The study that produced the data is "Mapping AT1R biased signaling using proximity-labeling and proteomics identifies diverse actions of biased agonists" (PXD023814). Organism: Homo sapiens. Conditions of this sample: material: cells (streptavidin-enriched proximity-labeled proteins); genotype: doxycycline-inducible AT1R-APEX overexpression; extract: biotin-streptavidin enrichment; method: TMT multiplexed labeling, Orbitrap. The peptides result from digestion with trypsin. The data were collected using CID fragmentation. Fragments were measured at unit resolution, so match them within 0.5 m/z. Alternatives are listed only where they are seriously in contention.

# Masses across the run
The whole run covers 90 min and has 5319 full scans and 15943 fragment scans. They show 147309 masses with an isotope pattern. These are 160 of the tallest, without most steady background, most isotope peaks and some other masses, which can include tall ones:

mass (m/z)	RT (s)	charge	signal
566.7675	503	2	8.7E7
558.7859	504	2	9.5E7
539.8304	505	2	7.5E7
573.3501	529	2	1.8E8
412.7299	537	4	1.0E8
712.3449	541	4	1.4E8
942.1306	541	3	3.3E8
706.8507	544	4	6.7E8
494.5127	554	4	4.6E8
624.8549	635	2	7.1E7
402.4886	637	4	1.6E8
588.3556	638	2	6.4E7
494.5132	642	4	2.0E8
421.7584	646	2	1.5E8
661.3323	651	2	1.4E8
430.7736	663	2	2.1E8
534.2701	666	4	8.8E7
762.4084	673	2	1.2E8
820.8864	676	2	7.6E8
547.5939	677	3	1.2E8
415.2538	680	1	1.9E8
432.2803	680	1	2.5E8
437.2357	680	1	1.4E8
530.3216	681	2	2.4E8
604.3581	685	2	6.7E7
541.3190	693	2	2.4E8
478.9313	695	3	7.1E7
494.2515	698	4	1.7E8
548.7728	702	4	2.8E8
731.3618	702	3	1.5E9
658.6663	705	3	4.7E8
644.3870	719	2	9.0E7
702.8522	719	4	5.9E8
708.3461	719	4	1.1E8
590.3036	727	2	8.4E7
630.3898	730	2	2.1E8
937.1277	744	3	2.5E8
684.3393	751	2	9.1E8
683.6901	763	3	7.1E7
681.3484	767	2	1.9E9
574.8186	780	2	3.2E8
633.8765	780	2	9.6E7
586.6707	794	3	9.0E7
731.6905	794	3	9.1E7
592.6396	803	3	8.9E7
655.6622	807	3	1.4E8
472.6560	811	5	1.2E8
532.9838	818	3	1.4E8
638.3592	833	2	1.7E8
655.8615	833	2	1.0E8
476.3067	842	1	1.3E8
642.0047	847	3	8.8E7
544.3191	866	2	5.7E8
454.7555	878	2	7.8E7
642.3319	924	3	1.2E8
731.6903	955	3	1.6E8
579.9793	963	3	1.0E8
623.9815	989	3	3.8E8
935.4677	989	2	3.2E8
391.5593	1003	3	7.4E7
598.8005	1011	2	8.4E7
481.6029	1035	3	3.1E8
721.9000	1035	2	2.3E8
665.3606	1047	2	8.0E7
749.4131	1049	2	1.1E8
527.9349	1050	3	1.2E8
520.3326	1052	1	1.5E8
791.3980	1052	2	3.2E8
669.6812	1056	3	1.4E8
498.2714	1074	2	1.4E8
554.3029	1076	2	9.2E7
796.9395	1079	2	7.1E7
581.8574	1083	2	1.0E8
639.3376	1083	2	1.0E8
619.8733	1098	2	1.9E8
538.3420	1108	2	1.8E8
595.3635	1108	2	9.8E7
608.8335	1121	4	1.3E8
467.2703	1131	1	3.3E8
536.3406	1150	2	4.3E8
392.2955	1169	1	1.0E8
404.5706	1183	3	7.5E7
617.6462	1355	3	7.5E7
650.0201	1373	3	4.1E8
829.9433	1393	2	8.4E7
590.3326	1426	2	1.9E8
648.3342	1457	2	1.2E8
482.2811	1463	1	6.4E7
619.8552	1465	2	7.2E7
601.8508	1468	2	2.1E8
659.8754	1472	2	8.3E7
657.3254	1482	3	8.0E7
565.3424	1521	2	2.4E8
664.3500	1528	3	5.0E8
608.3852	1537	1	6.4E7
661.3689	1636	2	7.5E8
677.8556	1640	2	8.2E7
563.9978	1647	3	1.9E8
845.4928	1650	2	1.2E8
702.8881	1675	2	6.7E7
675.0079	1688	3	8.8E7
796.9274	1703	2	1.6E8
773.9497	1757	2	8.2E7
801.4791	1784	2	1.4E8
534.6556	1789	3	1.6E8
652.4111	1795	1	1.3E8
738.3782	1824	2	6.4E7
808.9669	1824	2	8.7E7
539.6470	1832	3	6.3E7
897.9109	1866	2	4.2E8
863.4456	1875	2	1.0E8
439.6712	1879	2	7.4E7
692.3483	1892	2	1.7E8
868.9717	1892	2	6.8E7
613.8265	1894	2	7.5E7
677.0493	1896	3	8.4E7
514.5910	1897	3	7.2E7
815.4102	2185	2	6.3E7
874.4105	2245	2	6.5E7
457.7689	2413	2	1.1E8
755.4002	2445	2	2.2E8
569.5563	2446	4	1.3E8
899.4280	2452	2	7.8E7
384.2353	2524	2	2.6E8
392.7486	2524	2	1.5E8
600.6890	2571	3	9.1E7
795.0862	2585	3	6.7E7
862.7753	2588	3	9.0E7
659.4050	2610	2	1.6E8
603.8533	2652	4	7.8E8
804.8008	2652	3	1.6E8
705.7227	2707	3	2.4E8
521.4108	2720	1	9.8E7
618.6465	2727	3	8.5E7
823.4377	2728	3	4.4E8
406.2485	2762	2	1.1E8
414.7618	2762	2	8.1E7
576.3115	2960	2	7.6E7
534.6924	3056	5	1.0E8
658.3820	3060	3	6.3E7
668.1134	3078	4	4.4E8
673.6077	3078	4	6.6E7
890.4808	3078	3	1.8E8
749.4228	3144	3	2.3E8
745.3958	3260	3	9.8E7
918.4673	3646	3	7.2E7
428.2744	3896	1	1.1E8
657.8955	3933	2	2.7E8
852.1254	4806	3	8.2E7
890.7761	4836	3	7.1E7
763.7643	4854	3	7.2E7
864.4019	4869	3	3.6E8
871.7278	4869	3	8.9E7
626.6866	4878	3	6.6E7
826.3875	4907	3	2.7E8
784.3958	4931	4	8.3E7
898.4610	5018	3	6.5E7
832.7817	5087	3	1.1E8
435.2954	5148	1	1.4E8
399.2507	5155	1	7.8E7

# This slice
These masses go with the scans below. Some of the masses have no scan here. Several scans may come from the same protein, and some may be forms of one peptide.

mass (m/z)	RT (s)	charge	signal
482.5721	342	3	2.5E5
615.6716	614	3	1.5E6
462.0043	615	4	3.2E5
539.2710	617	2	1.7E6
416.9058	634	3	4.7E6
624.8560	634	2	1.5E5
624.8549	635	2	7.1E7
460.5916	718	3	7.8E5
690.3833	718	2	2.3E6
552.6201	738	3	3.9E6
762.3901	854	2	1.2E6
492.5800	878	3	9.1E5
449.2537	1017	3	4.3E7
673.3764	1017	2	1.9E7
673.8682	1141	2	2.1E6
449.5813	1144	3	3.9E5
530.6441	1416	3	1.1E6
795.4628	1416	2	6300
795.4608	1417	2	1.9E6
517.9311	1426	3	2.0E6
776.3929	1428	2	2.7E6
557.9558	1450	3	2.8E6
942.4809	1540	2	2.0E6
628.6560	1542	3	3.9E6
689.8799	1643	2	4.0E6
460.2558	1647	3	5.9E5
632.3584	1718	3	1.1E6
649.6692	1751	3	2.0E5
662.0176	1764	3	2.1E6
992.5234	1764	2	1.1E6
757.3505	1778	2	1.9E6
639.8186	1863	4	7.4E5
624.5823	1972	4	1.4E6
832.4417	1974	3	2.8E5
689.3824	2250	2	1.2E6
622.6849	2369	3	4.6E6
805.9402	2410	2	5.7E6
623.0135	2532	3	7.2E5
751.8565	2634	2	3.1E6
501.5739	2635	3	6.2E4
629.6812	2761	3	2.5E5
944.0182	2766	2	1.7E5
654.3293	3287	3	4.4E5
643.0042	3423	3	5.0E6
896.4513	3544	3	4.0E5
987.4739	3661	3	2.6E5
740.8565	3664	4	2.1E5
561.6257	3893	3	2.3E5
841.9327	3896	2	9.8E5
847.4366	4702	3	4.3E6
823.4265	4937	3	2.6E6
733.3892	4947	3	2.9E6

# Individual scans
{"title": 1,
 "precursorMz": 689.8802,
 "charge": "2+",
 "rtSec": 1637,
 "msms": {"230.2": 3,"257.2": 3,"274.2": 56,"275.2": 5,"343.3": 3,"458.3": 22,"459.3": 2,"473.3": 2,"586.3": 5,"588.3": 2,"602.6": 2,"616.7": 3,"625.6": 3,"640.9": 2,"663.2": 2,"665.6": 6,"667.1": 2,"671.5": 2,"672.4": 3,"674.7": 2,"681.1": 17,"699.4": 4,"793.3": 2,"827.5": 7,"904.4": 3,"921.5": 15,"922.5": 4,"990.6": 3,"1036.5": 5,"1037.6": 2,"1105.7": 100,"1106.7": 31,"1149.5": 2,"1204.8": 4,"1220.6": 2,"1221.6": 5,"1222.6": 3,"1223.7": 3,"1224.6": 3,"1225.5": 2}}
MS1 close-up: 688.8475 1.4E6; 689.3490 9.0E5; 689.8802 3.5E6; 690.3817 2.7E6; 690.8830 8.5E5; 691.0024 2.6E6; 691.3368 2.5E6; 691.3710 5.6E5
Best hit: (+229.16)-LDQLQYDVR, very high
Fragment matches:
  257.2 y2-NH3
  274.2 y2
  343.3 b1
  458.3 b2
  459.3 b2 iso1
  586.3 b3
  671.5 a4
  681.1 precursor-H2O²⁺
  699.4 b4
  827.5 b5
  904.4 y7-NH3
  921.5 y7
  922.5 y7 iso1
  990.6 b6
  1036.5 y8
  1037.6 y8 iso1
  1105.7 b7
  1106.7 b7 iso1
  1204.8 b8

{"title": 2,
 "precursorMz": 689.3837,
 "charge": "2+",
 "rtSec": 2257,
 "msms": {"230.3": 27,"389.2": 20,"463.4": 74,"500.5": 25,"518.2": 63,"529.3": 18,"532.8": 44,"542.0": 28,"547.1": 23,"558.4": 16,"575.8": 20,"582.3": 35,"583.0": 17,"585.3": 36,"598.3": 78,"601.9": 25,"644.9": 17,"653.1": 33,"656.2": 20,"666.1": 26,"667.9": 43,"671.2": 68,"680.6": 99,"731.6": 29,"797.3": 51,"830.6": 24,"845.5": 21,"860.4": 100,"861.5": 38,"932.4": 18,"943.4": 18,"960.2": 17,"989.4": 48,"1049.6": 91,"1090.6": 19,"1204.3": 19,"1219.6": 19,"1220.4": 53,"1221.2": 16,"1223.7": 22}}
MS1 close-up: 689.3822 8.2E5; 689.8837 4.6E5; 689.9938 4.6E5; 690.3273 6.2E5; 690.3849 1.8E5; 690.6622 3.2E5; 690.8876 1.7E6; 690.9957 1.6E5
Best hit: (+229.16)-VSMALEETLR, very high
Fragment matches:
  389.2 y3
  518.2 y4
  529.3 b3-H2O
  547.1 b3
  680.6 precursor-H2O²⁺
  731.6 b5
  860.4 b6
  861.5 b6 iso1
  989.4 b7
  1049.6 y9
  1090.6 b8

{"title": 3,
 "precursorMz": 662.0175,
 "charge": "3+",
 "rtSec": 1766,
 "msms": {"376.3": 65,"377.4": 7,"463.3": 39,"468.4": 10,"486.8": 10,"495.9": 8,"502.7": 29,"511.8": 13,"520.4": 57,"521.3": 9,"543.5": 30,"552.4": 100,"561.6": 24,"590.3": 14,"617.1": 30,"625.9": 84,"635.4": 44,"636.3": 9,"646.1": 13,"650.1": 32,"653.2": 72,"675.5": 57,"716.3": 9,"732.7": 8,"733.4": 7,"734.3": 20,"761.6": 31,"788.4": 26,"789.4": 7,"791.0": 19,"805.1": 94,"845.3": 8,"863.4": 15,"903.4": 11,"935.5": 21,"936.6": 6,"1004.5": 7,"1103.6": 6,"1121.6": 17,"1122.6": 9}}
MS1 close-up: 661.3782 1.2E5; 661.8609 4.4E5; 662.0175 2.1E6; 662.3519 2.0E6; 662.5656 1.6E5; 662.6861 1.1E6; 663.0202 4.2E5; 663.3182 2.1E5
Best hit: (+229.16)-SNNGSVFSVEVDGSK(+229.16), very high
Fragment matches:
  376.3 y1
  377.4 y1 iso1
  463.3 y2
  468.4 b7²⁺
  502.7 b8-H2O²⁺
  511.8 b8²⁺
  520.4 y3
  521.3 y3 iso1
  552.4 b9-H2O²⁺
  561.6 b9²⁺
  590.3 y9-NH3²⁺ or y9-H2O²⁺
  617.1 b10-H2O²⁺
  625.9 b10²⁺
  635.4 y4
  636.3 y4 iso1
  675.5 b11²⁺
  716.3 y5-H2O
  732.7 b12²⁺
  734.3 y5
  761.6 b13²⁺
  788.4 b6
  789.4 b6 iso1
  805.1 b14²⁺
  863.4 y6
  935.5 b7
  936.6 b7 iso1
  1004.5 b8-H2O
  1103.6 b9-H2O
  1121.6 b9
  1122.6 b9 iso1

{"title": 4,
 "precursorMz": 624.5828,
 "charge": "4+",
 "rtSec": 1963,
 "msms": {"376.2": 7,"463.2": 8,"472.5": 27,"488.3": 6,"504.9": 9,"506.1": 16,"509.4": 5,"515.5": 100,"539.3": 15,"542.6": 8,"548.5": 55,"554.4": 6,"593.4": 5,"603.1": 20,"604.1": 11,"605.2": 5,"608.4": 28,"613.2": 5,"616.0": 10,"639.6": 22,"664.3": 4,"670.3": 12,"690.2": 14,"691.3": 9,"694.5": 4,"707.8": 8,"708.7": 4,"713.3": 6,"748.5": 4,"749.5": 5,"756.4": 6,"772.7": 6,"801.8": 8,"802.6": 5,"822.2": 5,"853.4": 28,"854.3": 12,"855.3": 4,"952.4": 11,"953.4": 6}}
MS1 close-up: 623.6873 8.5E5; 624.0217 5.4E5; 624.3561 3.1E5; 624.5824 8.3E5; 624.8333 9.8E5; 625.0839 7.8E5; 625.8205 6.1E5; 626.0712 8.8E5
Best hit: (+229.16)-ALLQTHDVVAHEVYSDEALR, very high
Fragment matches:
  472.5 b11³⁺
  488.3 y4
  504.9 b7²⁺
  515.5 b12³⁺
  548.5 b13³⁺
  554.4 b8²⁺
  639.6 b10²⁺
  670.3 b16³⁺
  690.2 y6
  707.8 b11²⁺
  756.4 b5
  801.8 y14²⁺
  853.4 y7
  854.3 y7 iso1
  952.4 y8
  953.4 y8 iso1

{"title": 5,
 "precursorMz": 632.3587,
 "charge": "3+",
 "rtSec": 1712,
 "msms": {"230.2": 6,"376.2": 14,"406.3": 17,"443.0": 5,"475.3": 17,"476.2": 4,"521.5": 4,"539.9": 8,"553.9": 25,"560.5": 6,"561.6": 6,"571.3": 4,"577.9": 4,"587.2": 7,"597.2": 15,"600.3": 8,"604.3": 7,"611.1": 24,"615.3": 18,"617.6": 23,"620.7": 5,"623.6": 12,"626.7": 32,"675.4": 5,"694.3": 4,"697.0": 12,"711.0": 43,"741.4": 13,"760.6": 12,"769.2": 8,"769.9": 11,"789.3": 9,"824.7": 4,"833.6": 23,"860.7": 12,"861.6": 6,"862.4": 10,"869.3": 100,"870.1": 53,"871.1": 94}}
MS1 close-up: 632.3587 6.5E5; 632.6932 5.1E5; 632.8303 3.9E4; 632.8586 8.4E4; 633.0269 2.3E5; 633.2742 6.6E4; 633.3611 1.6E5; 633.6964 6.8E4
Best hit: (+229.16)-GQNVLLTENAEVK(+229.16) plus a sodium ion in place of a proton (+21.982 Da), site not determined, high
Fragment matches:
  376.2 y1
  475.3 y2
  476.2 y2 iso1
  521.5 y7²⁺
  553.9 b8²⁺
  577.9 y8²⁺
  587.2 y3-NH3
  600.3 a4
  604.3 y3
  611.1 b9²⁺
  626.7 precursor-H2O³⁺
  675.4 y4
  711.0 b11²⁺
  741.4 b5
  760.6 b12²⁺
  789.3 y5

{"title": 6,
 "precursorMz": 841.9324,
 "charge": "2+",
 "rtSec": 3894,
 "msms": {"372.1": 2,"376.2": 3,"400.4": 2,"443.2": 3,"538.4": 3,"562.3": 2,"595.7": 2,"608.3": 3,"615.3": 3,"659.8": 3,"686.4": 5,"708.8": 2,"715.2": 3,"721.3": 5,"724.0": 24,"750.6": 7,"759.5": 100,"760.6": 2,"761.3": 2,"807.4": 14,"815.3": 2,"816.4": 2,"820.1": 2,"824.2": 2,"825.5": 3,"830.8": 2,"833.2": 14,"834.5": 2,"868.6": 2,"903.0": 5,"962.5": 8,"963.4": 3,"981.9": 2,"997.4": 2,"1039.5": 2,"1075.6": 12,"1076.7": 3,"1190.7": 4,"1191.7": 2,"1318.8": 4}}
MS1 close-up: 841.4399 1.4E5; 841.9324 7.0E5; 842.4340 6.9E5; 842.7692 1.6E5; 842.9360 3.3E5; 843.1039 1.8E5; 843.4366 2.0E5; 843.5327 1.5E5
Best hit: (+229.16)-GLSQAFELDQQAF, very high
Fragment matches:
  608.3 y5
  615.3 b4
  686.4 b5
  721.3 y6
  816.4 b6-NH3
  833.2 precursor-H2O²⁺
  962.5 b7
  963.4 b7 iso1
  1075.6 b8
  1076.7 b8 iso1
  1190.7 b9
  1191.7 b9 iso1
  1318.8 b10

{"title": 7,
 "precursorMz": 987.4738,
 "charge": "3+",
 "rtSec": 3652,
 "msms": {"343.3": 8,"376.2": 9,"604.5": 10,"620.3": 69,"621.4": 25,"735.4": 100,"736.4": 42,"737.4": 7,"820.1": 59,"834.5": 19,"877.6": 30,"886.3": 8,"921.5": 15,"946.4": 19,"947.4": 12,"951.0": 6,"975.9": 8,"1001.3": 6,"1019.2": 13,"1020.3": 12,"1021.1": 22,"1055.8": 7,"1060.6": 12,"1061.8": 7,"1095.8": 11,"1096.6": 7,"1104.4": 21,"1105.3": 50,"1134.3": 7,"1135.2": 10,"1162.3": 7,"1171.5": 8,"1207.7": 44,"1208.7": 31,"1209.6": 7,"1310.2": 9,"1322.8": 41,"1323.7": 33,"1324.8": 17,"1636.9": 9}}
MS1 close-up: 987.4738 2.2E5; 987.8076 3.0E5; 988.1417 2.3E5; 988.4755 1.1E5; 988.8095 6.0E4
Best hit: (+229.16)-LPQQSYNFDPDTC(+57.02)DESVDPFK(+229.16), very high
Fragment matches:
  343.3 b1
  376.2 y1
  604.5 b8²⁺
  620.3 y3
  621.4 y3 iso1
  735.4 y4
  736.4 y4 iso1
  820.1 y12²⁺
  834.5 y5
  877.6 y13²⁺
  921.5 y6
  946.4 b6
  947.4 b6 iso1
  951.0 y14²⁺
  1060.6 b7
  1061.8 b7 iso1
  1104.4 b17-H2O²⁺
  1207.7 b8
  1208.7 b8 iso1
  1322.8 b9
  1323.7 b9 iso1

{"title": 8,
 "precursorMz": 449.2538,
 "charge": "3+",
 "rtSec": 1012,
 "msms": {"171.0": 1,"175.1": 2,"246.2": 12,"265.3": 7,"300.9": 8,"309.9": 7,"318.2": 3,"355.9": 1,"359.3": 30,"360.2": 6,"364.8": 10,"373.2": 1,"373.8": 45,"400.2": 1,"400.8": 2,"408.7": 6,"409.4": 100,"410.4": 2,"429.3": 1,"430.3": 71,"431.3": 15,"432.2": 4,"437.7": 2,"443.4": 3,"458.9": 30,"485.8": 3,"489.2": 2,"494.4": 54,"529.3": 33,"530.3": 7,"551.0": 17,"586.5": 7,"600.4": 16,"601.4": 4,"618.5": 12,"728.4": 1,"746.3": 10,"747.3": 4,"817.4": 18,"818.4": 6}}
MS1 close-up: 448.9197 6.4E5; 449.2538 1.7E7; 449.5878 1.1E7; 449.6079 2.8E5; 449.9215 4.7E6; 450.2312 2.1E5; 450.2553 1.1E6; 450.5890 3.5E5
Best hit: (+229.16)-AMGEQAVALAR, very high
Fragment matches:
  175.1 y1
  246.2 y2
  265.3 y5²⁺
  300.9 y6²⁺
  359.3 y3
  360.2 y3 iso1
  364.8 y7²⁺ or b5-H2O²⁺
  373.8 b5²⁺
  409.4 b6²⁺
  430.3 y4
  431.3 y4 iso1
  432.2 b2
  443.4 precursor-H2O³⁺
  458.9 b7²⁺
  489.2 b3
  494.4 b8²⁺
  529.3 y5
  530.3 y5 iso1
  551.0 b9²⁺
  586.5 b10²⁺
  600.4 y6
  601.4 y6 iso1
  728.4 y7
  746.3 b5
  747.3 b5 iso1
  817.4 b6
  818.4 b6 iso1

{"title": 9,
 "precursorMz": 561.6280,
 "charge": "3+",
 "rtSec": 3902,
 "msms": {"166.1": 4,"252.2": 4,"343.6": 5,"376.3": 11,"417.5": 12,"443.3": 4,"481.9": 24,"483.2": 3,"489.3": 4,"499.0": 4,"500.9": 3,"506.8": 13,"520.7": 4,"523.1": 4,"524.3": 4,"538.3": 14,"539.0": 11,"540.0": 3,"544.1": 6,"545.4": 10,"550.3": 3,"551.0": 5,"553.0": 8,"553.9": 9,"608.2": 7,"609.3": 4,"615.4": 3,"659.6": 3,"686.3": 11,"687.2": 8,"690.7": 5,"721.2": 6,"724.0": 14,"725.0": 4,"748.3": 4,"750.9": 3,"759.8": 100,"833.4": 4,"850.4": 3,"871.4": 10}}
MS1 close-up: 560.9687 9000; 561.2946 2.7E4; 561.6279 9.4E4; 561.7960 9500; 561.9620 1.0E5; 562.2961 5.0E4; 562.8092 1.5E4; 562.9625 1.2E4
Same neutral mass as scan 6, in a different charge state and at about the same time. Shared peaks include scan 6's b4, b5, y5 and y6.
Best hit: (+229.16)-GLSQAFELDQQAF, high
Fragment matches:
  166.1 y1
  417.5 b6²⁺
  481.9 b7²⁺
  538.3 b8²⁺
  608.2 y5
  615.4 b4
  686.3 b5
  721.2 y6
  724.0 b11²⁺
  759.8 b12²⁺
  833.4 b6
  850.4 y7

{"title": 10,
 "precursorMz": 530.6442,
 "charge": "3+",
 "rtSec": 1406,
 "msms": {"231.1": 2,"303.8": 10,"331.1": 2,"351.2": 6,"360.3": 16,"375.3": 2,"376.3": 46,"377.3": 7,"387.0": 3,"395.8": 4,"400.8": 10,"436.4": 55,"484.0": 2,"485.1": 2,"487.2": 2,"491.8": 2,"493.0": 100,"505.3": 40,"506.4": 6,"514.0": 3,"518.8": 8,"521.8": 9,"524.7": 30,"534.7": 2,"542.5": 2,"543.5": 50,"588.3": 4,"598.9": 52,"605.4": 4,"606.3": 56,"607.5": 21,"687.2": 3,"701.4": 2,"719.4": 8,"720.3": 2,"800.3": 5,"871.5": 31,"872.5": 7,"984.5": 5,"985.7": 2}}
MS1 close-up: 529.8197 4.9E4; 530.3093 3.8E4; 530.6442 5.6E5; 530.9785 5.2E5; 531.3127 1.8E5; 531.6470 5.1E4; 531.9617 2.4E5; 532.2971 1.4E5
Best hit: (+229.16)-TPSGDLAITEK(+229.16), very high
Fragment matches:
  303.8 y3²⁺
  331.1 b1
  360.3 y4²⁺
  376.3 y1
  377.3 y1 iso1
  395.8 y5²⁺
  400.8 b6²⁺
  436.4 b7²⁺
  493.0 b8²⁺
  505.3 y2
  506.4 y2 iso1
  524.7 precursor-H2O³⁺
  543.5 b9²⁺
  588.3 y3-H2O
  598.9 b10-H2O²⁺
  606.3 y3
  687.2 b5
  719.4 y4
  720.3 y4 iso1
  800.3 b6
  871.5 b7
  872.5 b7 iso1
  984.5 b8
  985.7 b8 iso1

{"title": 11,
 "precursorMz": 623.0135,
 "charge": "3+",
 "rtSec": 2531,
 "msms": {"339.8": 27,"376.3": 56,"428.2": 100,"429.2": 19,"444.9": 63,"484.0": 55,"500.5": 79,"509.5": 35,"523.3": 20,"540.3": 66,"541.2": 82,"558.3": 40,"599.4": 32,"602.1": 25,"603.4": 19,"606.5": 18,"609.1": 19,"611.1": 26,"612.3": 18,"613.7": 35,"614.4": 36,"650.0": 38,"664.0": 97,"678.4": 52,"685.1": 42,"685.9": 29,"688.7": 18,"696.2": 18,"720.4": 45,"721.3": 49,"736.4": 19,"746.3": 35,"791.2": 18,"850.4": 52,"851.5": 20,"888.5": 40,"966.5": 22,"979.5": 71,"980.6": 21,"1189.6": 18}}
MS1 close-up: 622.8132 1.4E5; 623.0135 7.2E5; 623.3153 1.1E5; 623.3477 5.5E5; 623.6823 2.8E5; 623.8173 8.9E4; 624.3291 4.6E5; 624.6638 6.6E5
Best hit: (+229.16)-LSQYQ(+0.98)EPLHLPGVR, very high
Fragment matches:
  339.8 y6²⁺ or y9³⁺
  428.2 y4
  429.2 y4 iso1
  444.9 y8²⁺
  509.5 y9²⁺
  523.3 y5-H2O
  540.3 b3-H2O
  541.2 y5
  558.3 b3
  664.0 b9²⁺
  678.4 y6
  720.4 b10²⁺
  721.3 b4
  850.4 b5
  851.5 b5 iso1
  888.5 y8
  979.5 b6
  980.6 b6 iso1
  1189.6 b8

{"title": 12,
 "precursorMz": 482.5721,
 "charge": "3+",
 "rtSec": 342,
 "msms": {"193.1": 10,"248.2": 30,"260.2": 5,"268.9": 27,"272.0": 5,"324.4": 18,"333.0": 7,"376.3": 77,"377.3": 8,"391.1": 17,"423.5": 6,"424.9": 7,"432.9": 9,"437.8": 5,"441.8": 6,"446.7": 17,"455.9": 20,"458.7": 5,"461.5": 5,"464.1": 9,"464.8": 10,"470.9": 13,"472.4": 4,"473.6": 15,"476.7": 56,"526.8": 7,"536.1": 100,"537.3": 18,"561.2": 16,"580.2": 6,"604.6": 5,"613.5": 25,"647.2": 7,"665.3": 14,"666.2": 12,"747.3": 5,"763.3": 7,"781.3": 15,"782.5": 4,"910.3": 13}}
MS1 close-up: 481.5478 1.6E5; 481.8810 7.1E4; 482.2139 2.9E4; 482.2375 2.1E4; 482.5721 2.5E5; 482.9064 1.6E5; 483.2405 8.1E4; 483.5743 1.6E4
Best hit: (+229.16)-GYSEDEC(+57.02)K(+229.16), very high
Fragment matches:
  268.9 y2²⁺
  376.3 y1
  377.3 y1 iso1
  391.1 b5²⁺ or y4²⁺
  455.9 b6²⁺
  476.7 precursor-H2O³⁺
  526.8 b7-H2O²⁺
  536.1 y2
  580.2 y7²⁺
  647.2 y3-H2O
  665.3 y3
  781.3 b5
  782.5 b5 iso1
  910.3 b6

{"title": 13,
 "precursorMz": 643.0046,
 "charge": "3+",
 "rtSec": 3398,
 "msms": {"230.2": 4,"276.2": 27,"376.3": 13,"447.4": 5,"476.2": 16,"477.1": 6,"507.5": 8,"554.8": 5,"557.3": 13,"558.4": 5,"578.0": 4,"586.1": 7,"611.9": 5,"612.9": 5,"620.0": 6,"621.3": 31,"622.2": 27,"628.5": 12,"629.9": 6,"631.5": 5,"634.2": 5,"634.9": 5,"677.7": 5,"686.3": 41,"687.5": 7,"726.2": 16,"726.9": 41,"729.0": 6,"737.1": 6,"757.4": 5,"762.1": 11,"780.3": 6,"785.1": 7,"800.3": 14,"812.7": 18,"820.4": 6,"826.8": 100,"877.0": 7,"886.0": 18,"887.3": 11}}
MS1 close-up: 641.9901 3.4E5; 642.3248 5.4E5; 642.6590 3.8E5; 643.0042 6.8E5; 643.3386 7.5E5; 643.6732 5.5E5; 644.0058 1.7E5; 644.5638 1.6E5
Best hit: (+229.16)-VVEEAPSIFLDAETR, carrying a sodium ion in place of a proton (+21.982 Da) at an undetermined site, high
Fragment matches:
  276.2 y2
  476.2 y4
  477.1 y4 iso1
  557.3 b3
  558.4 b3 iso1
  621.3 y11²⁺
  686.3 b4 or y12²⁺
  726.2 y6 or b11²⁺
  757.4 b5
  762.1 b12²⁺
  800.3 y14²⁺
  826.8 b13²⁺
  877.0 b14²⁺

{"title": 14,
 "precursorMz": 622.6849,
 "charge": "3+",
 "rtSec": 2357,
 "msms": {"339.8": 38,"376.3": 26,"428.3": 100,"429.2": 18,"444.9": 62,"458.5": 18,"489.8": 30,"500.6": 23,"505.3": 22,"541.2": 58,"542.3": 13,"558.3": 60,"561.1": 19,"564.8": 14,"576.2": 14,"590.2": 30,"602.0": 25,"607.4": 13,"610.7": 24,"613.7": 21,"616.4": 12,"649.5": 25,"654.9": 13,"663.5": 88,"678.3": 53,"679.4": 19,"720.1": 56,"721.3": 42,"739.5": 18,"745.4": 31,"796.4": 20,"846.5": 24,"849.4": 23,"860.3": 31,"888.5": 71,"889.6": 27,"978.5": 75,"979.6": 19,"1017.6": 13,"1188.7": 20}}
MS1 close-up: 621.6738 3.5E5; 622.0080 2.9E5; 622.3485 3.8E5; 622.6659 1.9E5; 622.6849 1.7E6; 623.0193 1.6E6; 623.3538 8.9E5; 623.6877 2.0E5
Against scan 11, this peptide measures about 0.99 Da lighter. Recurring here: scan 11's b4, b9²⁺, b10²⁺, y4, y5, y6, y8 and y8²⁺.
Best hit: (+229.16)-LSQYQEPLHLPGVR, very high
Fragment matches:
  339.8 y6²⁺ or y9³⁺
  428.3 y4
  429.2 y4 iso1
  444.9 y8²⁺
  541.2 y5
  542.3 y5 iso1
  558.3 b3
  663.5 b9²⁺
  678.3 y6
  679.4 y6 iso1
  720.1 b10²⁺
  721.3 b4
  846.5 b13²⁺
  849.4 b5
  888.5 y8
  889.6 y8 iso1
  978.5 b6
  979.6 b6 iso1
  1017.6 y9
  1188.7 b8

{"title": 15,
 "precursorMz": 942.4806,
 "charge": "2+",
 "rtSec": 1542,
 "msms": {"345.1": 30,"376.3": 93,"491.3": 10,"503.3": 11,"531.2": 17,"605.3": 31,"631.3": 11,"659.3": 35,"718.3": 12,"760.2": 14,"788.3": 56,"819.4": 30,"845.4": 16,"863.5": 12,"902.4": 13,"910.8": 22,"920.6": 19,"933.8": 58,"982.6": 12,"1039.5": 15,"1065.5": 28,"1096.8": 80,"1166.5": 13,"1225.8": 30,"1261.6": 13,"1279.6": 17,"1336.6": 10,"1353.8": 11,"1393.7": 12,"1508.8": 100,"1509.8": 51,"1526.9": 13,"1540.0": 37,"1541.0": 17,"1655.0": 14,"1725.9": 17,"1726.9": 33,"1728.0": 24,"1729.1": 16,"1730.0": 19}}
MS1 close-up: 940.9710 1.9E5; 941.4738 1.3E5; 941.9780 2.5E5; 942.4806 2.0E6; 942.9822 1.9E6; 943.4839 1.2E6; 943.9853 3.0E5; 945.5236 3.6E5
Best hit: (+229.16)-DWQEGGYTINDK(+229.16), very high
Fragment matches:
  345.1 b1
  376.3 y1
  491.3 y2
  503.3 a2
  531.2 b2
  605.3 y3
  631.3 a3
  659.3 b3
  718.3 y4
  788.3 b4
  819.4 y5
  845.4 b5
  902.4 b6
  933.8 precursor-H2O²⁺
  982.6 y6
  1039.5 y7
  1065.5 b7
  1096.8 y8
  1166.5 b8
  1225.8 y9
  1261.6 b9-H2O
  1279.6 b9
  1336.6 y10-NH3
  1393.7 b10
  1508.8 b11
  1509.8 b11 iso1
  1540.0 y11
  1541.0 y11 iso1

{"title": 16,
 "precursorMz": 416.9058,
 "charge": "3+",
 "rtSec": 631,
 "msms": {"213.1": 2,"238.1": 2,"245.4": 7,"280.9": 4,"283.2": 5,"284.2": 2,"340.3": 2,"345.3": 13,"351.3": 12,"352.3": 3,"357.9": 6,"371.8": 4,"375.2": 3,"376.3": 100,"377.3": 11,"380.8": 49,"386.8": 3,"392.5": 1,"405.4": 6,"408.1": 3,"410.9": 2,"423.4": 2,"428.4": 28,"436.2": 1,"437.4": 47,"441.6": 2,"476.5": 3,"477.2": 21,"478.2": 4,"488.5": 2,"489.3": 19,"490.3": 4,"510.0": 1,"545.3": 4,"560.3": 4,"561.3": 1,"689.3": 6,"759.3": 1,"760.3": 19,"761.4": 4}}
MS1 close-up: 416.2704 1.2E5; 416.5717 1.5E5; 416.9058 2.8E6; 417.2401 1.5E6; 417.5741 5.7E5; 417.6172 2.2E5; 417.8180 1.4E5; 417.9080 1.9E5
Best hit: (+229.16)-SC(+57.02)PDAIK(+229.16), very high
Fragment matches:
  345.3 b4²⁺
  376.3 y1
  377.3 y1 iso1
  380.8 b5²⁺
  386.8 y5²⁺
  428.4 b6-H2O²⁺
  437.4 b6²⁺
  477.2 b2
  478.2 b2 iso1
  489.3 y2
  490.3 y2 iso1
  560.3 y3
  561.3 y3 iso1
  689.3 b4
  760.3 b5
  761.4 b5 iso1

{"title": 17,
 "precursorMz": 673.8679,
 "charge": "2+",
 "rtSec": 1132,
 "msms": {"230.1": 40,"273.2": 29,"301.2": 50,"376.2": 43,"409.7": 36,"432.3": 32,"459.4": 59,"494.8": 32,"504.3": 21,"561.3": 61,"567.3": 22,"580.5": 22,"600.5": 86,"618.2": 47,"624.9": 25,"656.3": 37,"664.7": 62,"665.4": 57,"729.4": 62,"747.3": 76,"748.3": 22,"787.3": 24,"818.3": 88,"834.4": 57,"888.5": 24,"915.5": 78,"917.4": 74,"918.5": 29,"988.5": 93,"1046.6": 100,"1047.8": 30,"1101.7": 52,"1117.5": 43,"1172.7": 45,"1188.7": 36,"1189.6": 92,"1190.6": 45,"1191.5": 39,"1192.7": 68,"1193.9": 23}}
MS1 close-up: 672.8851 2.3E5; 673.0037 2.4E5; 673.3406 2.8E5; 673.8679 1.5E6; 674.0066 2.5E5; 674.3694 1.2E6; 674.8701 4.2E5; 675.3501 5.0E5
Best hit: (+229.16)-AMGEQ(+0.98)AVALAR, very high
Fragment matches:
  273.2 a1
  301.2 b1
  432.3 b2
  600.5 y6
  618.2 b4
  664.7 precursor-H2O²⁺
  729.4 y7
  747.3 b5
  748.3 b5 iso1
  818.3 b6
  915.5 y9
  917.4 b7
  918.5 b7 iso1
  988.5 b8
  1046.6 y10
  1047.8 y10 iso1
  1101.7 b9
  1172.7 b10

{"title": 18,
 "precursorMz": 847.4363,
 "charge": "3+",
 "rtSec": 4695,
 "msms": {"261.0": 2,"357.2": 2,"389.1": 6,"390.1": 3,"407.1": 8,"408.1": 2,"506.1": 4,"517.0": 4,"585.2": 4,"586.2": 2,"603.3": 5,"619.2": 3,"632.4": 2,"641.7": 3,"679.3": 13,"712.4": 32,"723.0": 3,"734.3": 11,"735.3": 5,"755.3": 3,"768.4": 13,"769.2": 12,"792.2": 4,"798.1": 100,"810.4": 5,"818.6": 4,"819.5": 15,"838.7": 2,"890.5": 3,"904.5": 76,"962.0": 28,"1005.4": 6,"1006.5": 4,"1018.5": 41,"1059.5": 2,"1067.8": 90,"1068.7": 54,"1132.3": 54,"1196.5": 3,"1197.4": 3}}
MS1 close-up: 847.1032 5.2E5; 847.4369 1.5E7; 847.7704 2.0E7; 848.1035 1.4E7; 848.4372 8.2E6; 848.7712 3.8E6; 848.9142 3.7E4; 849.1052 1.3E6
Best hit: (+229.16)-LQVEHPVTEC(+57.02)ITGLDLVQEM, high
Fragment matches:
  389.1 y3-H2O
  407.1 y3
  408.1 y3 iso1
  506.1 y4
  517.0 b7²⁺
  619.2 y5
  712.4 b10²⁺
  734.3 y6
  735.3 y6 iso1
  768.4 b11²⁺
  904.5 y8
  1005.4 y9
  1006.5 y9 iso1
  1018.5 b16²⁺
  1067.8 b17²⁺

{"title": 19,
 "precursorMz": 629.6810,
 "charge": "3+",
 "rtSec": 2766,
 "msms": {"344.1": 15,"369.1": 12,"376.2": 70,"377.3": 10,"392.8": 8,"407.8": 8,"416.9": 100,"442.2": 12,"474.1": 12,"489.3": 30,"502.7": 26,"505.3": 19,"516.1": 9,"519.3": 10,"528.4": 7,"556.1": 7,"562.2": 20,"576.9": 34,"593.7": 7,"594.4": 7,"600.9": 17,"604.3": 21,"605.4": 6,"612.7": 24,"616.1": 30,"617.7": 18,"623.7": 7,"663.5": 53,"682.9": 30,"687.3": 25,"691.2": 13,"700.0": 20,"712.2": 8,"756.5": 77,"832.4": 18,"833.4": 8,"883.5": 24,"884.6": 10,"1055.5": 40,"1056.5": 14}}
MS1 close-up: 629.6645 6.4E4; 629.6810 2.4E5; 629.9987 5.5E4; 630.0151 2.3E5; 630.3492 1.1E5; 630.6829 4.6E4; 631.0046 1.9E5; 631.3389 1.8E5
Best hit: (+229.16)-LQDTPVGDPMDLK(+229.16), very high
Fragment matches:
  344.1 b4²⁺
  376.2 y1
  377.3 y1 iso1
  392.8 b5²⁺
  416.9 y5²⁺
  442.2 b6²⁺
  474.1 y6²⁺
  489.3 y2
  502.7 y7²⁺
  519.3 b8-H2O²⁺
  528.4 b8²⁺
  576.9 b9²⁺
  600.9 y9²⁺
  604.3 y3
  605.4 y3 iso1
  623.7 precursor-H2O³⁺
  687.3 b4
  700.0 b11²⁺ or y11-H2O²⁺
  756.5 b12²⁺
  832.4 y5
  833.4 y5 iso1
  883.5 b6
  884.6 b6 iso1
  1055.5 b8
  1056.5 b8 iso1

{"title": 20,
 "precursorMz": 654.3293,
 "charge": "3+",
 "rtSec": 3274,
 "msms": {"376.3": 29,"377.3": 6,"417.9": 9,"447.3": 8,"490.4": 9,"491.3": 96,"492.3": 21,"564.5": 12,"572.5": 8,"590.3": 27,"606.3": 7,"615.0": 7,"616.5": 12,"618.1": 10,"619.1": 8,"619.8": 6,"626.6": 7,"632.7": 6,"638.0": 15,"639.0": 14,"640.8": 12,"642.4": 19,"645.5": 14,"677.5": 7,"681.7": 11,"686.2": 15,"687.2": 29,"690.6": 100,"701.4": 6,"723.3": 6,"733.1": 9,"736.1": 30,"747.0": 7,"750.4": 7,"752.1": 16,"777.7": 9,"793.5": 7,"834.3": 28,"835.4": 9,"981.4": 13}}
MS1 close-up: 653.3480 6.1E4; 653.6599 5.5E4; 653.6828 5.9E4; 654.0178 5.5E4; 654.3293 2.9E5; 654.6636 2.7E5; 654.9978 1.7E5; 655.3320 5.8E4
Best hit: (+229.16)-DASLAFFDDC(+57.02)VDK(+229.16), very high
Fragment matches:
  376.3 y1
  377.3 y1 iso1
  417.9 b6²⁺
  491.3 y2 or b7²⁺
  564.5 y7²⁺
  572.5 y3-H2O
  590.3 y3
  606.3 b9²⁺
  616.5 b4
  638.0 y8²⁺
  677.5 b10-H2O²⁺
  686.2 b10²⁺
  687.2 b5
  736.1 b11²⁺
  750.4 y4
  793.5 b12²⁺
  834.3 b6
  835.4 b6 iso1
  981.4 b7

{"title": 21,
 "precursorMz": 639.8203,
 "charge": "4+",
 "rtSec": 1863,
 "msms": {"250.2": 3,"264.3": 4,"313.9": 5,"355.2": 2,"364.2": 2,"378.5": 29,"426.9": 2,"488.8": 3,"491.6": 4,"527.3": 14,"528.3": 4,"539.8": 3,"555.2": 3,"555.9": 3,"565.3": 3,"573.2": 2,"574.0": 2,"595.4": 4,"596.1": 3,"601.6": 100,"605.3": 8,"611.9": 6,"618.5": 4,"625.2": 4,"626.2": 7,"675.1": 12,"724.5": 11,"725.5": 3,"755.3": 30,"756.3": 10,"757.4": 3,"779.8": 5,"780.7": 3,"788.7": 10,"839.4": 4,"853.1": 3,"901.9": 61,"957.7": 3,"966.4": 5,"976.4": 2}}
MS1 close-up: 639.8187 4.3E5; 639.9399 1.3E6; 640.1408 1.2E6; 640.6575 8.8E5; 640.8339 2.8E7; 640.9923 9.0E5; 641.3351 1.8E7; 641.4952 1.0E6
Best hit: (+229.16)-C(+57.02)HVEPEQVIC(+57.02)VHDVSSIYR, very high
Fragment matches:
  378.5 b4²⁺
  488.8 y8²⁺
  527.3 b2
  528.3 b2 iso1
  555.2 b7²⁺
  601.6 y15³⁺
  618.5 y10²⁺
  625.2 y5
  626.2 b3
  675.1 y11²⁺
  724.5 y12²⁺
  755.3 b4
  756.3 b4 iso1
  788.7 y13²⁺ or b18-H2O³⁺
  839.4 y7
  853.1 y14²⁺
  901.9 y15²⁺
  976.4 y8

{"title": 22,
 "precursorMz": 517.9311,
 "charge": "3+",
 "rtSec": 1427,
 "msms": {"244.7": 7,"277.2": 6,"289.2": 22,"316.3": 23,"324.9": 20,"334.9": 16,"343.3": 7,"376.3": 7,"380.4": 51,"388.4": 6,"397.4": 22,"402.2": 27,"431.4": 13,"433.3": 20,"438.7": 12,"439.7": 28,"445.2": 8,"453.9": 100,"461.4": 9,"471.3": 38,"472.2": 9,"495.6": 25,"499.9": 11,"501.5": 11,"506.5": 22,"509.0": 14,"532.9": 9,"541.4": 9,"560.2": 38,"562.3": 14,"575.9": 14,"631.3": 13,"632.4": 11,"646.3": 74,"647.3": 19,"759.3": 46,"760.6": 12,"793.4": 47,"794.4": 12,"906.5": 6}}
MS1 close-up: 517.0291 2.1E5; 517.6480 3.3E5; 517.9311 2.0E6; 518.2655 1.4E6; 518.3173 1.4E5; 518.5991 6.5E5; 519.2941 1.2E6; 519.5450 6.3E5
Best hit: (+229.16)-IQC(+57.02)QFEDLNR, very high
Fragment matches:
  289.2 y2
  316.3 b3²⁺
  343.3 b1
  380.4 b4²⁺
  397.4 y6²⁺
  402.2 y3
  453.9 b5²⁺
  461.4 y7²⁺
  471.3 b2
  472.2 b2 iso1
  541.4 y8²⁺
  575.9 b7²⁺
  631.3 b3
  646.3 y5
  647.3 y5 iso1
  759.3 b4
  793.4 y6
  794.4 y6 iso1
  906.5 b5

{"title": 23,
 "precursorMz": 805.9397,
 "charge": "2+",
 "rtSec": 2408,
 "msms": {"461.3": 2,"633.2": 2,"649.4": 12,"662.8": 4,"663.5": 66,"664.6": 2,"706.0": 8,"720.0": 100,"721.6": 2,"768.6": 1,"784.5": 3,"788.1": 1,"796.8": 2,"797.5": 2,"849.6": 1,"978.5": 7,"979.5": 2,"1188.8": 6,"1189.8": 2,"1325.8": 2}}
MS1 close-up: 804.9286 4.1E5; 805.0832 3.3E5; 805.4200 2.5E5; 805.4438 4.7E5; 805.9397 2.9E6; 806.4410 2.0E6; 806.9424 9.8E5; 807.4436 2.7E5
Relative to scan 14, this peptide measures about 255.17 Da lighter. Recurring here: scan 14's b4, b5, b6, b8, b9²⁺ and b10²⁺.
Best hit: (+229.16)-LSQYQEPLHLPG, very high
Fragment matches:
  663.5 b9²⁺
  720.0 b10²⁺
  721.6 b4
  849.6 b5
  978.5 b6
  979.5 b6 iso1
  1188.8 b8
  1189.8 b8 iso1
  1325.8 b9

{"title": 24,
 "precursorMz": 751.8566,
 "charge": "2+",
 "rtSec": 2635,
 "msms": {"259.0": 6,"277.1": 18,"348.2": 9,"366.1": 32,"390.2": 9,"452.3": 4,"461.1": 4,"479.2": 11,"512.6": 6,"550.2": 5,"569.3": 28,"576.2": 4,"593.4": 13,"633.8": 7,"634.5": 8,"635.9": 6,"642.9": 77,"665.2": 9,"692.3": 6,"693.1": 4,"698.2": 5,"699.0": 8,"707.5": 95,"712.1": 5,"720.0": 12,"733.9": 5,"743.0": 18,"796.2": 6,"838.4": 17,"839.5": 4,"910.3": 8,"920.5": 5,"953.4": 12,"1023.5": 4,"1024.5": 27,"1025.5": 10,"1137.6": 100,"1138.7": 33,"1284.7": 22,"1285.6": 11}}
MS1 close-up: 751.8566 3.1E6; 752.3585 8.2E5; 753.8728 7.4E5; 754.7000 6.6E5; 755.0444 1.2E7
Best hit: (+229.16)-SYLNMDAIM(+15.99)EA, very high
Fragment matches:
  366.1 y3
  452.3 a2
  479.2 y4
  550.2 y5
  593.4 b3
  665.2 y6
  707.5 b4
  743.0 precursor-H2O²⁺
  796.2 y7
  838.4 b5
  839.5 b5 iso1
  910.3 y8
  953.4 b6
  1023.5 y9
  1024.5 b7
  1025.5 b7 iso1
  1137.6 b8
  1138.7 b8 iso1
  1284.7 b9
  1285.6 b9 iso1

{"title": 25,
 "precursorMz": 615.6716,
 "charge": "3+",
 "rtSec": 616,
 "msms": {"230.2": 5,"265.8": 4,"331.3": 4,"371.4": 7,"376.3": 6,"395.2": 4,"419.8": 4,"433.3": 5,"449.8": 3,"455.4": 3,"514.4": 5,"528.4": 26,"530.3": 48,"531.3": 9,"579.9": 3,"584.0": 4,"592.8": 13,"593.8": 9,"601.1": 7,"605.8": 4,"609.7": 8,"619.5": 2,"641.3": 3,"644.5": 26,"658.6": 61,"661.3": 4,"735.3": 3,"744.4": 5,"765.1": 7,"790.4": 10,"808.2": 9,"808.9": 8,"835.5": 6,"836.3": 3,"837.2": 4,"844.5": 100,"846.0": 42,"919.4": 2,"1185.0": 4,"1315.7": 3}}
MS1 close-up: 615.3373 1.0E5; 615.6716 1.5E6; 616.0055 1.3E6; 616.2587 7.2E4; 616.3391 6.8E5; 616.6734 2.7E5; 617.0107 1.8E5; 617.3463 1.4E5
Best hit: (+229.16)-SSTRPPAEMEPGK(+229.16), very high
Fragment matches:
  265.8 y3²⁺
  331.3 b4²⁺
  433.3 y2
  528.4 b8²⁺
  530.3 y3
  531.3 y3 iso1
  584.0 y9-H2O²⁺
  592.8 y9²⁺
  609.7 precursor-H2O³⁺
  641.3 y4-H2O
  644.5 b4-NH3
  658.6 b10²⁺
  661.3 b4
  735.3 b12²⁺
  765.1 y12²⁺
  790.4 y5
  919.4 y6
  1315.7 b10

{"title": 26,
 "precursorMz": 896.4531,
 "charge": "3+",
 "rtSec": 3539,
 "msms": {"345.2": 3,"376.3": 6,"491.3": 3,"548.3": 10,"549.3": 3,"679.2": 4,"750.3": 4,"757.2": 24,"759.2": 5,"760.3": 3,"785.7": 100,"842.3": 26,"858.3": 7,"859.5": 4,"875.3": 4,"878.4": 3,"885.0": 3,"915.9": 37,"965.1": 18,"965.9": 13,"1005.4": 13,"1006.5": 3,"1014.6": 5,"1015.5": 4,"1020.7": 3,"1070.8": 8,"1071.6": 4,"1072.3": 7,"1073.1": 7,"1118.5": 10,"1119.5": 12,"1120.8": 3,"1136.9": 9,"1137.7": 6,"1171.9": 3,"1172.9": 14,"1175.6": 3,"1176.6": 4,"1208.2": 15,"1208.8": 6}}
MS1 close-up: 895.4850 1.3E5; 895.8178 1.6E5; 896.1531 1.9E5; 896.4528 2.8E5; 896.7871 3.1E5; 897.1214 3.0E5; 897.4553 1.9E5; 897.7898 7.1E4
Best hit: C(+57.02)LAAEDVVFIGPDTHAIQAMGDK(+229.16), very high
Fragment matches:
  345.2 b3
  376.3 y1
  491.3 y2
  548.3 y3
  549.3 y3 iso1
  679.2 y4
  750.3 y5
  757.2 y12²⁺
  759.2 b7
  760.3 b7 iso1
  785.7 y13²⁺
  842.3 y14²⁺
  858.3 b8
  859.5 b8 iso1
  878.4 y6
  915.9 y15²⁺
  965.1 y16²⁺
  1005.4 b9
  1006.5 b9 iso1
  1014.6 y17²⁺
  1118.5 b10
  1136.9 y19²⁺
  1175.6 b11

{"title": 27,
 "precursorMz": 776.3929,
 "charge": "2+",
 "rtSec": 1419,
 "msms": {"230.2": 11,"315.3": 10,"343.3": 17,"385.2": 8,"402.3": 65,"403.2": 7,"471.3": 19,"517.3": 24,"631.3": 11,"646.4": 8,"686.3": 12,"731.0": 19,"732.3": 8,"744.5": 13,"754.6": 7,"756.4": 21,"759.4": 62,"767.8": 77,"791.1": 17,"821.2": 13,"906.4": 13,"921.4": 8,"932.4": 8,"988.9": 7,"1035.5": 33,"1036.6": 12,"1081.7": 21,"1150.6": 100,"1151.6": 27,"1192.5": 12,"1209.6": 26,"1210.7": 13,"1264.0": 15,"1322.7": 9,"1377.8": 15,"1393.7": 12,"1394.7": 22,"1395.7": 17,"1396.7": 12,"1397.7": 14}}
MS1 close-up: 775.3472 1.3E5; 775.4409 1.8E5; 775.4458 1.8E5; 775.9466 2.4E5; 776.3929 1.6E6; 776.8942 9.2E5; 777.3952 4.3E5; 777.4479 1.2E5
Same neutral mass as scan 22, in a different charge state and at about the same time. The peaks in common include that scan's b1, b2, b3, b4, b5, y3 and y5.
Best hit: (+229.16)-IQC(+57.02)QFEDLNR, very high
Fragment matches:
  315.3 a1
  343.3 b1
  385.2 y3-NH3
  402.3 y3
  403.2 y3 iso1
  471.3 b2
  517.3 y4
  631.3 b3
  646.4 y5
  759.4 b4
  767.8 precursor-H2O²⁺
  906.4 b5
  921.4 y7
  1035.5 b6
  1036.6 b6 iso1
  1081.7 y8
  1150.6 b7
  1151.6 b7 iso1
  1192.5 y9-NH3
  1209.6 y9
  1210.7 y9 iso1
  1377.8 b9

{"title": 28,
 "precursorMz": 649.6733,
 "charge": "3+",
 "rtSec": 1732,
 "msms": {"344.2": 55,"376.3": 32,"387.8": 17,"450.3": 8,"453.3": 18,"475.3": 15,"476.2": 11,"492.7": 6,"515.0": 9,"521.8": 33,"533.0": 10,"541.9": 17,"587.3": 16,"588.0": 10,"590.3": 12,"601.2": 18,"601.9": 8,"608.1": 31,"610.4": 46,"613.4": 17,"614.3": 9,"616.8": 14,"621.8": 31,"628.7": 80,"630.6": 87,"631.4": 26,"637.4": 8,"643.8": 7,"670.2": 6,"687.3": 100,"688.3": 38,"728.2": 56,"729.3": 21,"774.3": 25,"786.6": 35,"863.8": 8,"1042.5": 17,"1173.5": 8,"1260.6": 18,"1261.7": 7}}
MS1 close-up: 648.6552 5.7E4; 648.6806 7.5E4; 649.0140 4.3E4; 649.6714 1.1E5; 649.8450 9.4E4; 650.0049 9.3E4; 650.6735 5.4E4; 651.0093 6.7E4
Best hit: (+229.16)-VQGVDPGC(+57.02)MSPDVK(+229.16), very high
Fragment matches:
  344.2 y4²⁺
  376.3 y1
  387.8 y5²⁺
  453.3 y6²⁺
  475.3 y2
  521.8 b8²⁺
  533.0 y7²⁺
  587.3 b9²⁺
  590.3 y3
  601.2 y9-H2O²⁺
  610.4 y9²⁺
  613.4 b4
  614.3 b4 iso1
  621.8 b10-H2O²⁺
  630.6 b10²⁺
  643.8 precursor-H2O³⁺
  687.3 y4
  688.3 y4 iso1
  728.2 b5 or b12-H2O²⁺
  774.3 y5
  786.6 b13²⁺
  1042.5 b8
  1173.5 b9
  1260.6 b10
  1261.7 b10 iso1

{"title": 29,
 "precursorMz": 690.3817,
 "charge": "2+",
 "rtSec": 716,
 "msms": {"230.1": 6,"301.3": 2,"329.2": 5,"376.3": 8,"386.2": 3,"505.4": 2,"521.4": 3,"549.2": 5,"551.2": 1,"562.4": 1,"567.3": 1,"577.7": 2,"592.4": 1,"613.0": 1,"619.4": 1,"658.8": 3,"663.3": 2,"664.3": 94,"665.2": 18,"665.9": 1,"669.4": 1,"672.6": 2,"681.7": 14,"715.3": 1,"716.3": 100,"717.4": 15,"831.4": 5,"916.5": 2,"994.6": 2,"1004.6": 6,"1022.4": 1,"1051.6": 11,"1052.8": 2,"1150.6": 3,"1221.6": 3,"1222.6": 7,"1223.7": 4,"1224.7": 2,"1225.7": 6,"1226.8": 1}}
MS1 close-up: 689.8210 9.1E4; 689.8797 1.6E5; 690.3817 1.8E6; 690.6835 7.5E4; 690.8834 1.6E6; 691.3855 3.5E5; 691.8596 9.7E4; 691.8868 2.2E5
Best hit: (+229.16)-VGYDPNEK(+229.16), very high
Fragment matches:
  301.3 a1
  329.2 b1
  376.3 y1
  386.2 b2
  505.4 y2
  521.4 a3
  549.2 b3
  619.4 y3
  664.3 b4
  665.2 b4 iso1
  681.7 precursor-H2O²⁺
  716.3 y4
  717.4 y4 iso1
  831.4 y5
  1004.6 b7
  1051.6 y7

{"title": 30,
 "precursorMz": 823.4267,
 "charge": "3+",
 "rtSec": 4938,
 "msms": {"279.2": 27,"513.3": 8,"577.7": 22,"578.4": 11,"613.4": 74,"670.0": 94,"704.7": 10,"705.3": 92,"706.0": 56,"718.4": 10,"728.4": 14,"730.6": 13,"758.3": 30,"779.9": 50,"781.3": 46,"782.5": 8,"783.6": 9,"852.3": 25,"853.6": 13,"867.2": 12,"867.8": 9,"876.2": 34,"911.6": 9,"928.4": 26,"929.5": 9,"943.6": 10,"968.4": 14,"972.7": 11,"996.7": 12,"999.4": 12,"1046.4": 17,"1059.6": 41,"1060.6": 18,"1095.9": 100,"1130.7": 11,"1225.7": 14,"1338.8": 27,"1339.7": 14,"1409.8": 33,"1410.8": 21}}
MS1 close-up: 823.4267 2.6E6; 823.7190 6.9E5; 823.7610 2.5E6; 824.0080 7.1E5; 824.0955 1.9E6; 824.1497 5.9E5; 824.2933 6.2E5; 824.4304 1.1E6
Best hit: (+229.16)-NTPWPEAEAIAPQVGNDAVFL, high
Fragment matches:
  279.2 y2
  513.3 b7²⁺
  613.4 b9²⁺ or y12-H2O²⁺
  670.0 b10²⁺
  705.3 b11²⁺
  718.4 y7-NH3
  728.4 b4
  867.8 b14²⁺
  1046.4 b18²⁺
  1059.6 y10
  1060.6 y10 iso1
  1095.9 b19²⁺
  1130.7 y11
  1225.7 b9
  1338.8 b10
  1339.7 b10 iso1
  1409.8 b11
  1410.8 b11 iso1

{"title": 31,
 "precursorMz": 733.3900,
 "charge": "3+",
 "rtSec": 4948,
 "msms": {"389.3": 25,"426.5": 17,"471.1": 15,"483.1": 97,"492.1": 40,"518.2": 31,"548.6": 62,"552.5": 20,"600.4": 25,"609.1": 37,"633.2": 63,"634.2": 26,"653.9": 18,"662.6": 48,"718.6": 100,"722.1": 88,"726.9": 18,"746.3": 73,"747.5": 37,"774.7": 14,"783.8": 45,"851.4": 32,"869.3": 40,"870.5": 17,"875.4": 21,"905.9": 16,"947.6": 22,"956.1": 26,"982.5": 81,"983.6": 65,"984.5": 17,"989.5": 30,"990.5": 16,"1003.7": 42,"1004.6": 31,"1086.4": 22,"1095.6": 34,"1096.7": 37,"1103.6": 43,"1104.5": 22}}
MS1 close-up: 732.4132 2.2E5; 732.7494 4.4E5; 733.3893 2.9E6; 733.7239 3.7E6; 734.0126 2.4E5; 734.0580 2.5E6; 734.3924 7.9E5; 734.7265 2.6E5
Best hit: (+229.16)-YFDLTIINNEIDETIR, very high
Fragment matches:
  389.3 y3
  518.2 y4
  552.5 y9²⁺
  609.1 y10²⁺
  633.2 y5
  634.2 y5 iso1
  662.6 b9²⁺
  726.9 b10²⁺
  746.3 y6
  783.8 b11²⁺
  851.4 b5-H2O
  869.3 b5
  870.5 b5 iso1
  875.4 y7
  905.9 b13²⁺
  956.1 b14²⁺
  982.5 b6
  983.6 b6 iso1
  989.5 y8
  990.5 y8 iso1
  1095.6 b7
  1103.6 y9
  1104.5 y9 iso1

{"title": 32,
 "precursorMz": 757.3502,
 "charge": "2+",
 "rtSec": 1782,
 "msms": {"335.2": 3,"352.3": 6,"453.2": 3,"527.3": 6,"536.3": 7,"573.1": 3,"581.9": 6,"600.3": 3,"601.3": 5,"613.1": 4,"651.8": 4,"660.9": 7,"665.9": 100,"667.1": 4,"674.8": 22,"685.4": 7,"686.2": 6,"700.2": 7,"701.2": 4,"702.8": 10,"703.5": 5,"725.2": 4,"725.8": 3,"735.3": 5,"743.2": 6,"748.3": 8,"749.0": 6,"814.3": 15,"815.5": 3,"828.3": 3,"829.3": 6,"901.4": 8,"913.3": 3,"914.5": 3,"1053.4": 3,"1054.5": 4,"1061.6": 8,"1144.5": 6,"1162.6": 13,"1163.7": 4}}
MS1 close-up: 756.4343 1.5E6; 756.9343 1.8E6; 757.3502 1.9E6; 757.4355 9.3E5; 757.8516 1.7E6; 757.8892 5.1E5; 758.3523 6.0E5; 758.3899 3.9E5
Best hit: (+229.16)-QEQQASC(+57.02)TWF, very high
Fragment matches:
  352.3 y2
  453.2 y3
  613.1 y4
  700.2 y5
  701.2 y5 iso1
  725.2 b4-H2O
  743.2 b4
  814.3 b5
  901.4 b6
  1061.6 b7
  1144.5 b8-H2O
  1162.6 b8
  1163.7 b8 iso1

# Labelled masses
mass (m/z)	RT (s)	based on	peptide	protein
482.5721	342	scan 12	(+229.16)-GYSEDEC(+57.02)K(+229.16)	GNAI3
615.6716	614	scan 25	(+229.16)-SSTRPPAEMEPGK(+229.16)	RABL6
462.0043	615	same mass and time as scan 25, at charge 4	(+229.16)-SSTRPPAEMEPGK(+229.16)	RABL6
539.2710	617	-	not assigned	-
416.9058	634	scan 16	(+229.16)-SC(+57.02)PDAIK(+229.16)	CD9
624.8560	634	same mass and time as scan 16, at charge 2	(+229.16)-SC(+57.02)PDAIK(+229.16)	CD9
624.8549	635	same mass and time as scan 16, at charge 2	(+229.16)-SC(+57.02)PDAIK(+229.16)	CD9
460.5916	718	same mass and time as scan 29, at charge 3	(+229.16)-VGYDPNEK(+229.16)	PCCA
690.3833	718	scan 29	(+229.16)-VGYDPNEK(+229.16)	PCCA
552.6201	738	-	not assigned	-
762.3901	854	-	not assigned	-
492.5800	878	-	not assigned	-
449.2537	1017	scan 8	(+229.16)-AMGEQAVALAR	PCCA
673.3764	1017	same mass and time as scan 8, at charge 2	(+229.16)-AMGEQAVALAR	PCCA
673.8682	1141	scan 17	(+229.16)-AMGEQ(+0.98)AVALAR	PCCA
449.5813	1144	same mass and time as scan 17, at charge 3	(+229.16)-AMGEQ(+0.98)AVALAR	PCCA
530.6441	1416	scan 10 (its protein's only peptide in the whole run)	(+229.16)-TPSGDLAITEK(+229.16)	ABL2 (rests on one peptide)
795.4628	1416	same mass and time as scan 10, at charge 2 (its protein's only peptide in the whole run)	(+229.16)-TPSGDLAITEK(+229.16)	ABL2 (rests on one peptide)
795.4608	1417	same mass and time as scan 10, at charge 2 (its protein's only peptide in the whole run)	(+229.16)-TPSGDLAITEK(+229.16)	ABL2 (rests on one peptide)
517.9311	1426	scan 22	(+229.16)-IQC(+57.02)QFEDLNR	GNAI3
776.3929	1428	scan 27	(+229.16)-IQC(+57.02)QFEDLNR	GNAI3
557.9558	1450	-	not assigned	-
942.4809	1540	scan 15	(+229.16)-DWQEGGYTINDK(+229.16)	ACSL4
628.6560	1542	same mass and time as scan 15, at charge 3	(+229.16)-DWQEGGYTINDK(+229.16)	ACSL4
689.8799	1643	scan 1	(+229.16)-LDQLQYDVR	MINK1
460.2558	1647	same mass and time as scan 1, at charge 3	(+229.16)-LDQLQYDVR	MINK1
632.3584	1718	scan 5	(+229.16)-GQNVLLTENAEVK(+229.16) with a sodium ion in place of a proton (+21.982 Da); the site is not settled	MINK1 (or a close relative)
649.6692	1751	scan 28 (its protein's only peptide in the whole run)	(+229.16)-VQGVDPGC(+57.02)MSPDVK(+229.16)	LIMK1 (rests on one peptide)
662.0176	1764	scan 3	(+229.16)-SNNGSVFSVEVDGSK(+229.16)	PCCA
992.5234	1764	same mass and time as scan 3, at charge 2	(+229.16)-SNNGSVFSVEVDGSK(+229.16)	PCCA
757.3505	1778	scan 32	(+229.16)-QEQQASC(+57.02)TWF	CASK
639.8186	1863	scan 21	(+229.16)-C(+57.02)HVEPEQVIC(+57.02)VHDVSSIYR	CTPS1
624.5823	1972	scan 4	(+229.16)-ALLQTHDVVAHEVYSDEALR	CASK
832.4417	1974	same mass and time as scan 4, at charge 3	(+229.16)-ALLQTHDVVAHEVYSDEALR	CASK
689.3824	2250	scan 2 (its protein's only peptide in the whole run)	(+229.16)-VSMALEETLR	ALMS1 (rests on one peptide)
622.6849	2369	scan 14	(+229.16)-LSQYQEPLHLPGVR	PCCA
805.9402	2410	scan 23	(+229.16)-LSQYQEPLHLPG	PCCA
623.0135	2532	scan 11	(+229.16)-LSQYQ(+0.98)EPLHLPGVR	PCCA
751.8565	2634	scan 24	(+229.16)-SYLNMDAIM(+15.99)EA	PCCA
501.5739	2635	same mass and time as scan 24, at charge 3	(+229.16)-SYLNMDAIM(+15.99)EA	PCCA
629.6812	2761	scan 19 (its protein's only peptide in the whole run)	(+229.16)-LQDTPVGDPMDLK(+229.16)	ATP13A2 (rests on one peptide)
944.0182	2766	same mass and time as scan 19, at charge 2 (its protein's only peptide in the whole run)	(+229.16)-LQDTPVGDPMDLK(+229.16)	ATP13A2 (rests on one peptide)
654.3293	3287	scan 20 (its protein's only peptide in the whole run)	(+229.16)-DASLAFFDDC(+57.02)VDK(+229.16)	DENND4A (rests on one peptide)
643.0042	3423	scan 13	(+229.16)-VVEEAPSIFLDAETR, carrying a sodium ion in place of a proton (+21.982 Da) at an undetermined site	PCCA
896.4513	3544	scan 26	C(+57.02)LAAEDVVFIGPDTHAIQAMGDK(+229.16)	PCCA
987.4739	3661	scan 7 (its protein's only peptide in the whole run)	(+229.16)-LPQQSYNFDPDTC(+57.02)DESVDPFK(+229.16)	TACC2 (rests on one peptide)
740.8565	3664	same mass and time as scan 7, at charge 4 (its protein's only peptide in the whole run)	(+229.16)-LPQQSYNFDPDTC(+57.02)DESVDPFK(+229.16)	TACC2 (rests on one peptide)
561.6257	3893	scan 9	(+229.16)-GLSQAFELDQQAF	SNX18
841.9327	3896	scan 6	(+229.16)-GLSQAFELDQQAF	SNX18
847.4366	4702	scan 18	(+229.16)-LQVEHPVTEC(+57.02)ITGLDLVQEM	PCCA
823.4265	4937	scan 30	(+229.16)-NTPWPEAEAIAPQVGNDAVFL	EIF3L
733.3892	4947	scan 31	(+229.16)-YFDLTIINNEIDETIR	CASK

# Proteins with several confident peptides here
- Scans 1 and 5: 2 peptides of Misshapen-like kinase 1 (MINK1, Q8N4C8). These scans cover residues 156-168 and 982-990 of its 1332 residues. 1 of the peptides could also come from a close relative.
- Scans 3, 8, 11, 13, 14, 17, 18, 23, 24, 26 and 29: 9 peptides of Propionyl-CoA carboxylase alpha chain, mitochondrial (PCCA, P05165). These scans cover residues 54-61, 120-130, 155-177, 299-313, 315-325, 354-373, 417-430 and 575-589 of its 728 residues.
- Scans 4, 31 and 32: 3 peptides of Peripheral plasma membrane protein CASK (CASK, O14936). These scans cover residues 439-458, 692-701 and 889-904 of its 926 residues.
- Scans 12, 22 and 27: 2 peptides of Guanine nucleotide-binding protein G(i) subunit alpha-3 (GNAI3, P08754). These scans cover residues 60-67 and 303-312 of its 354 residues.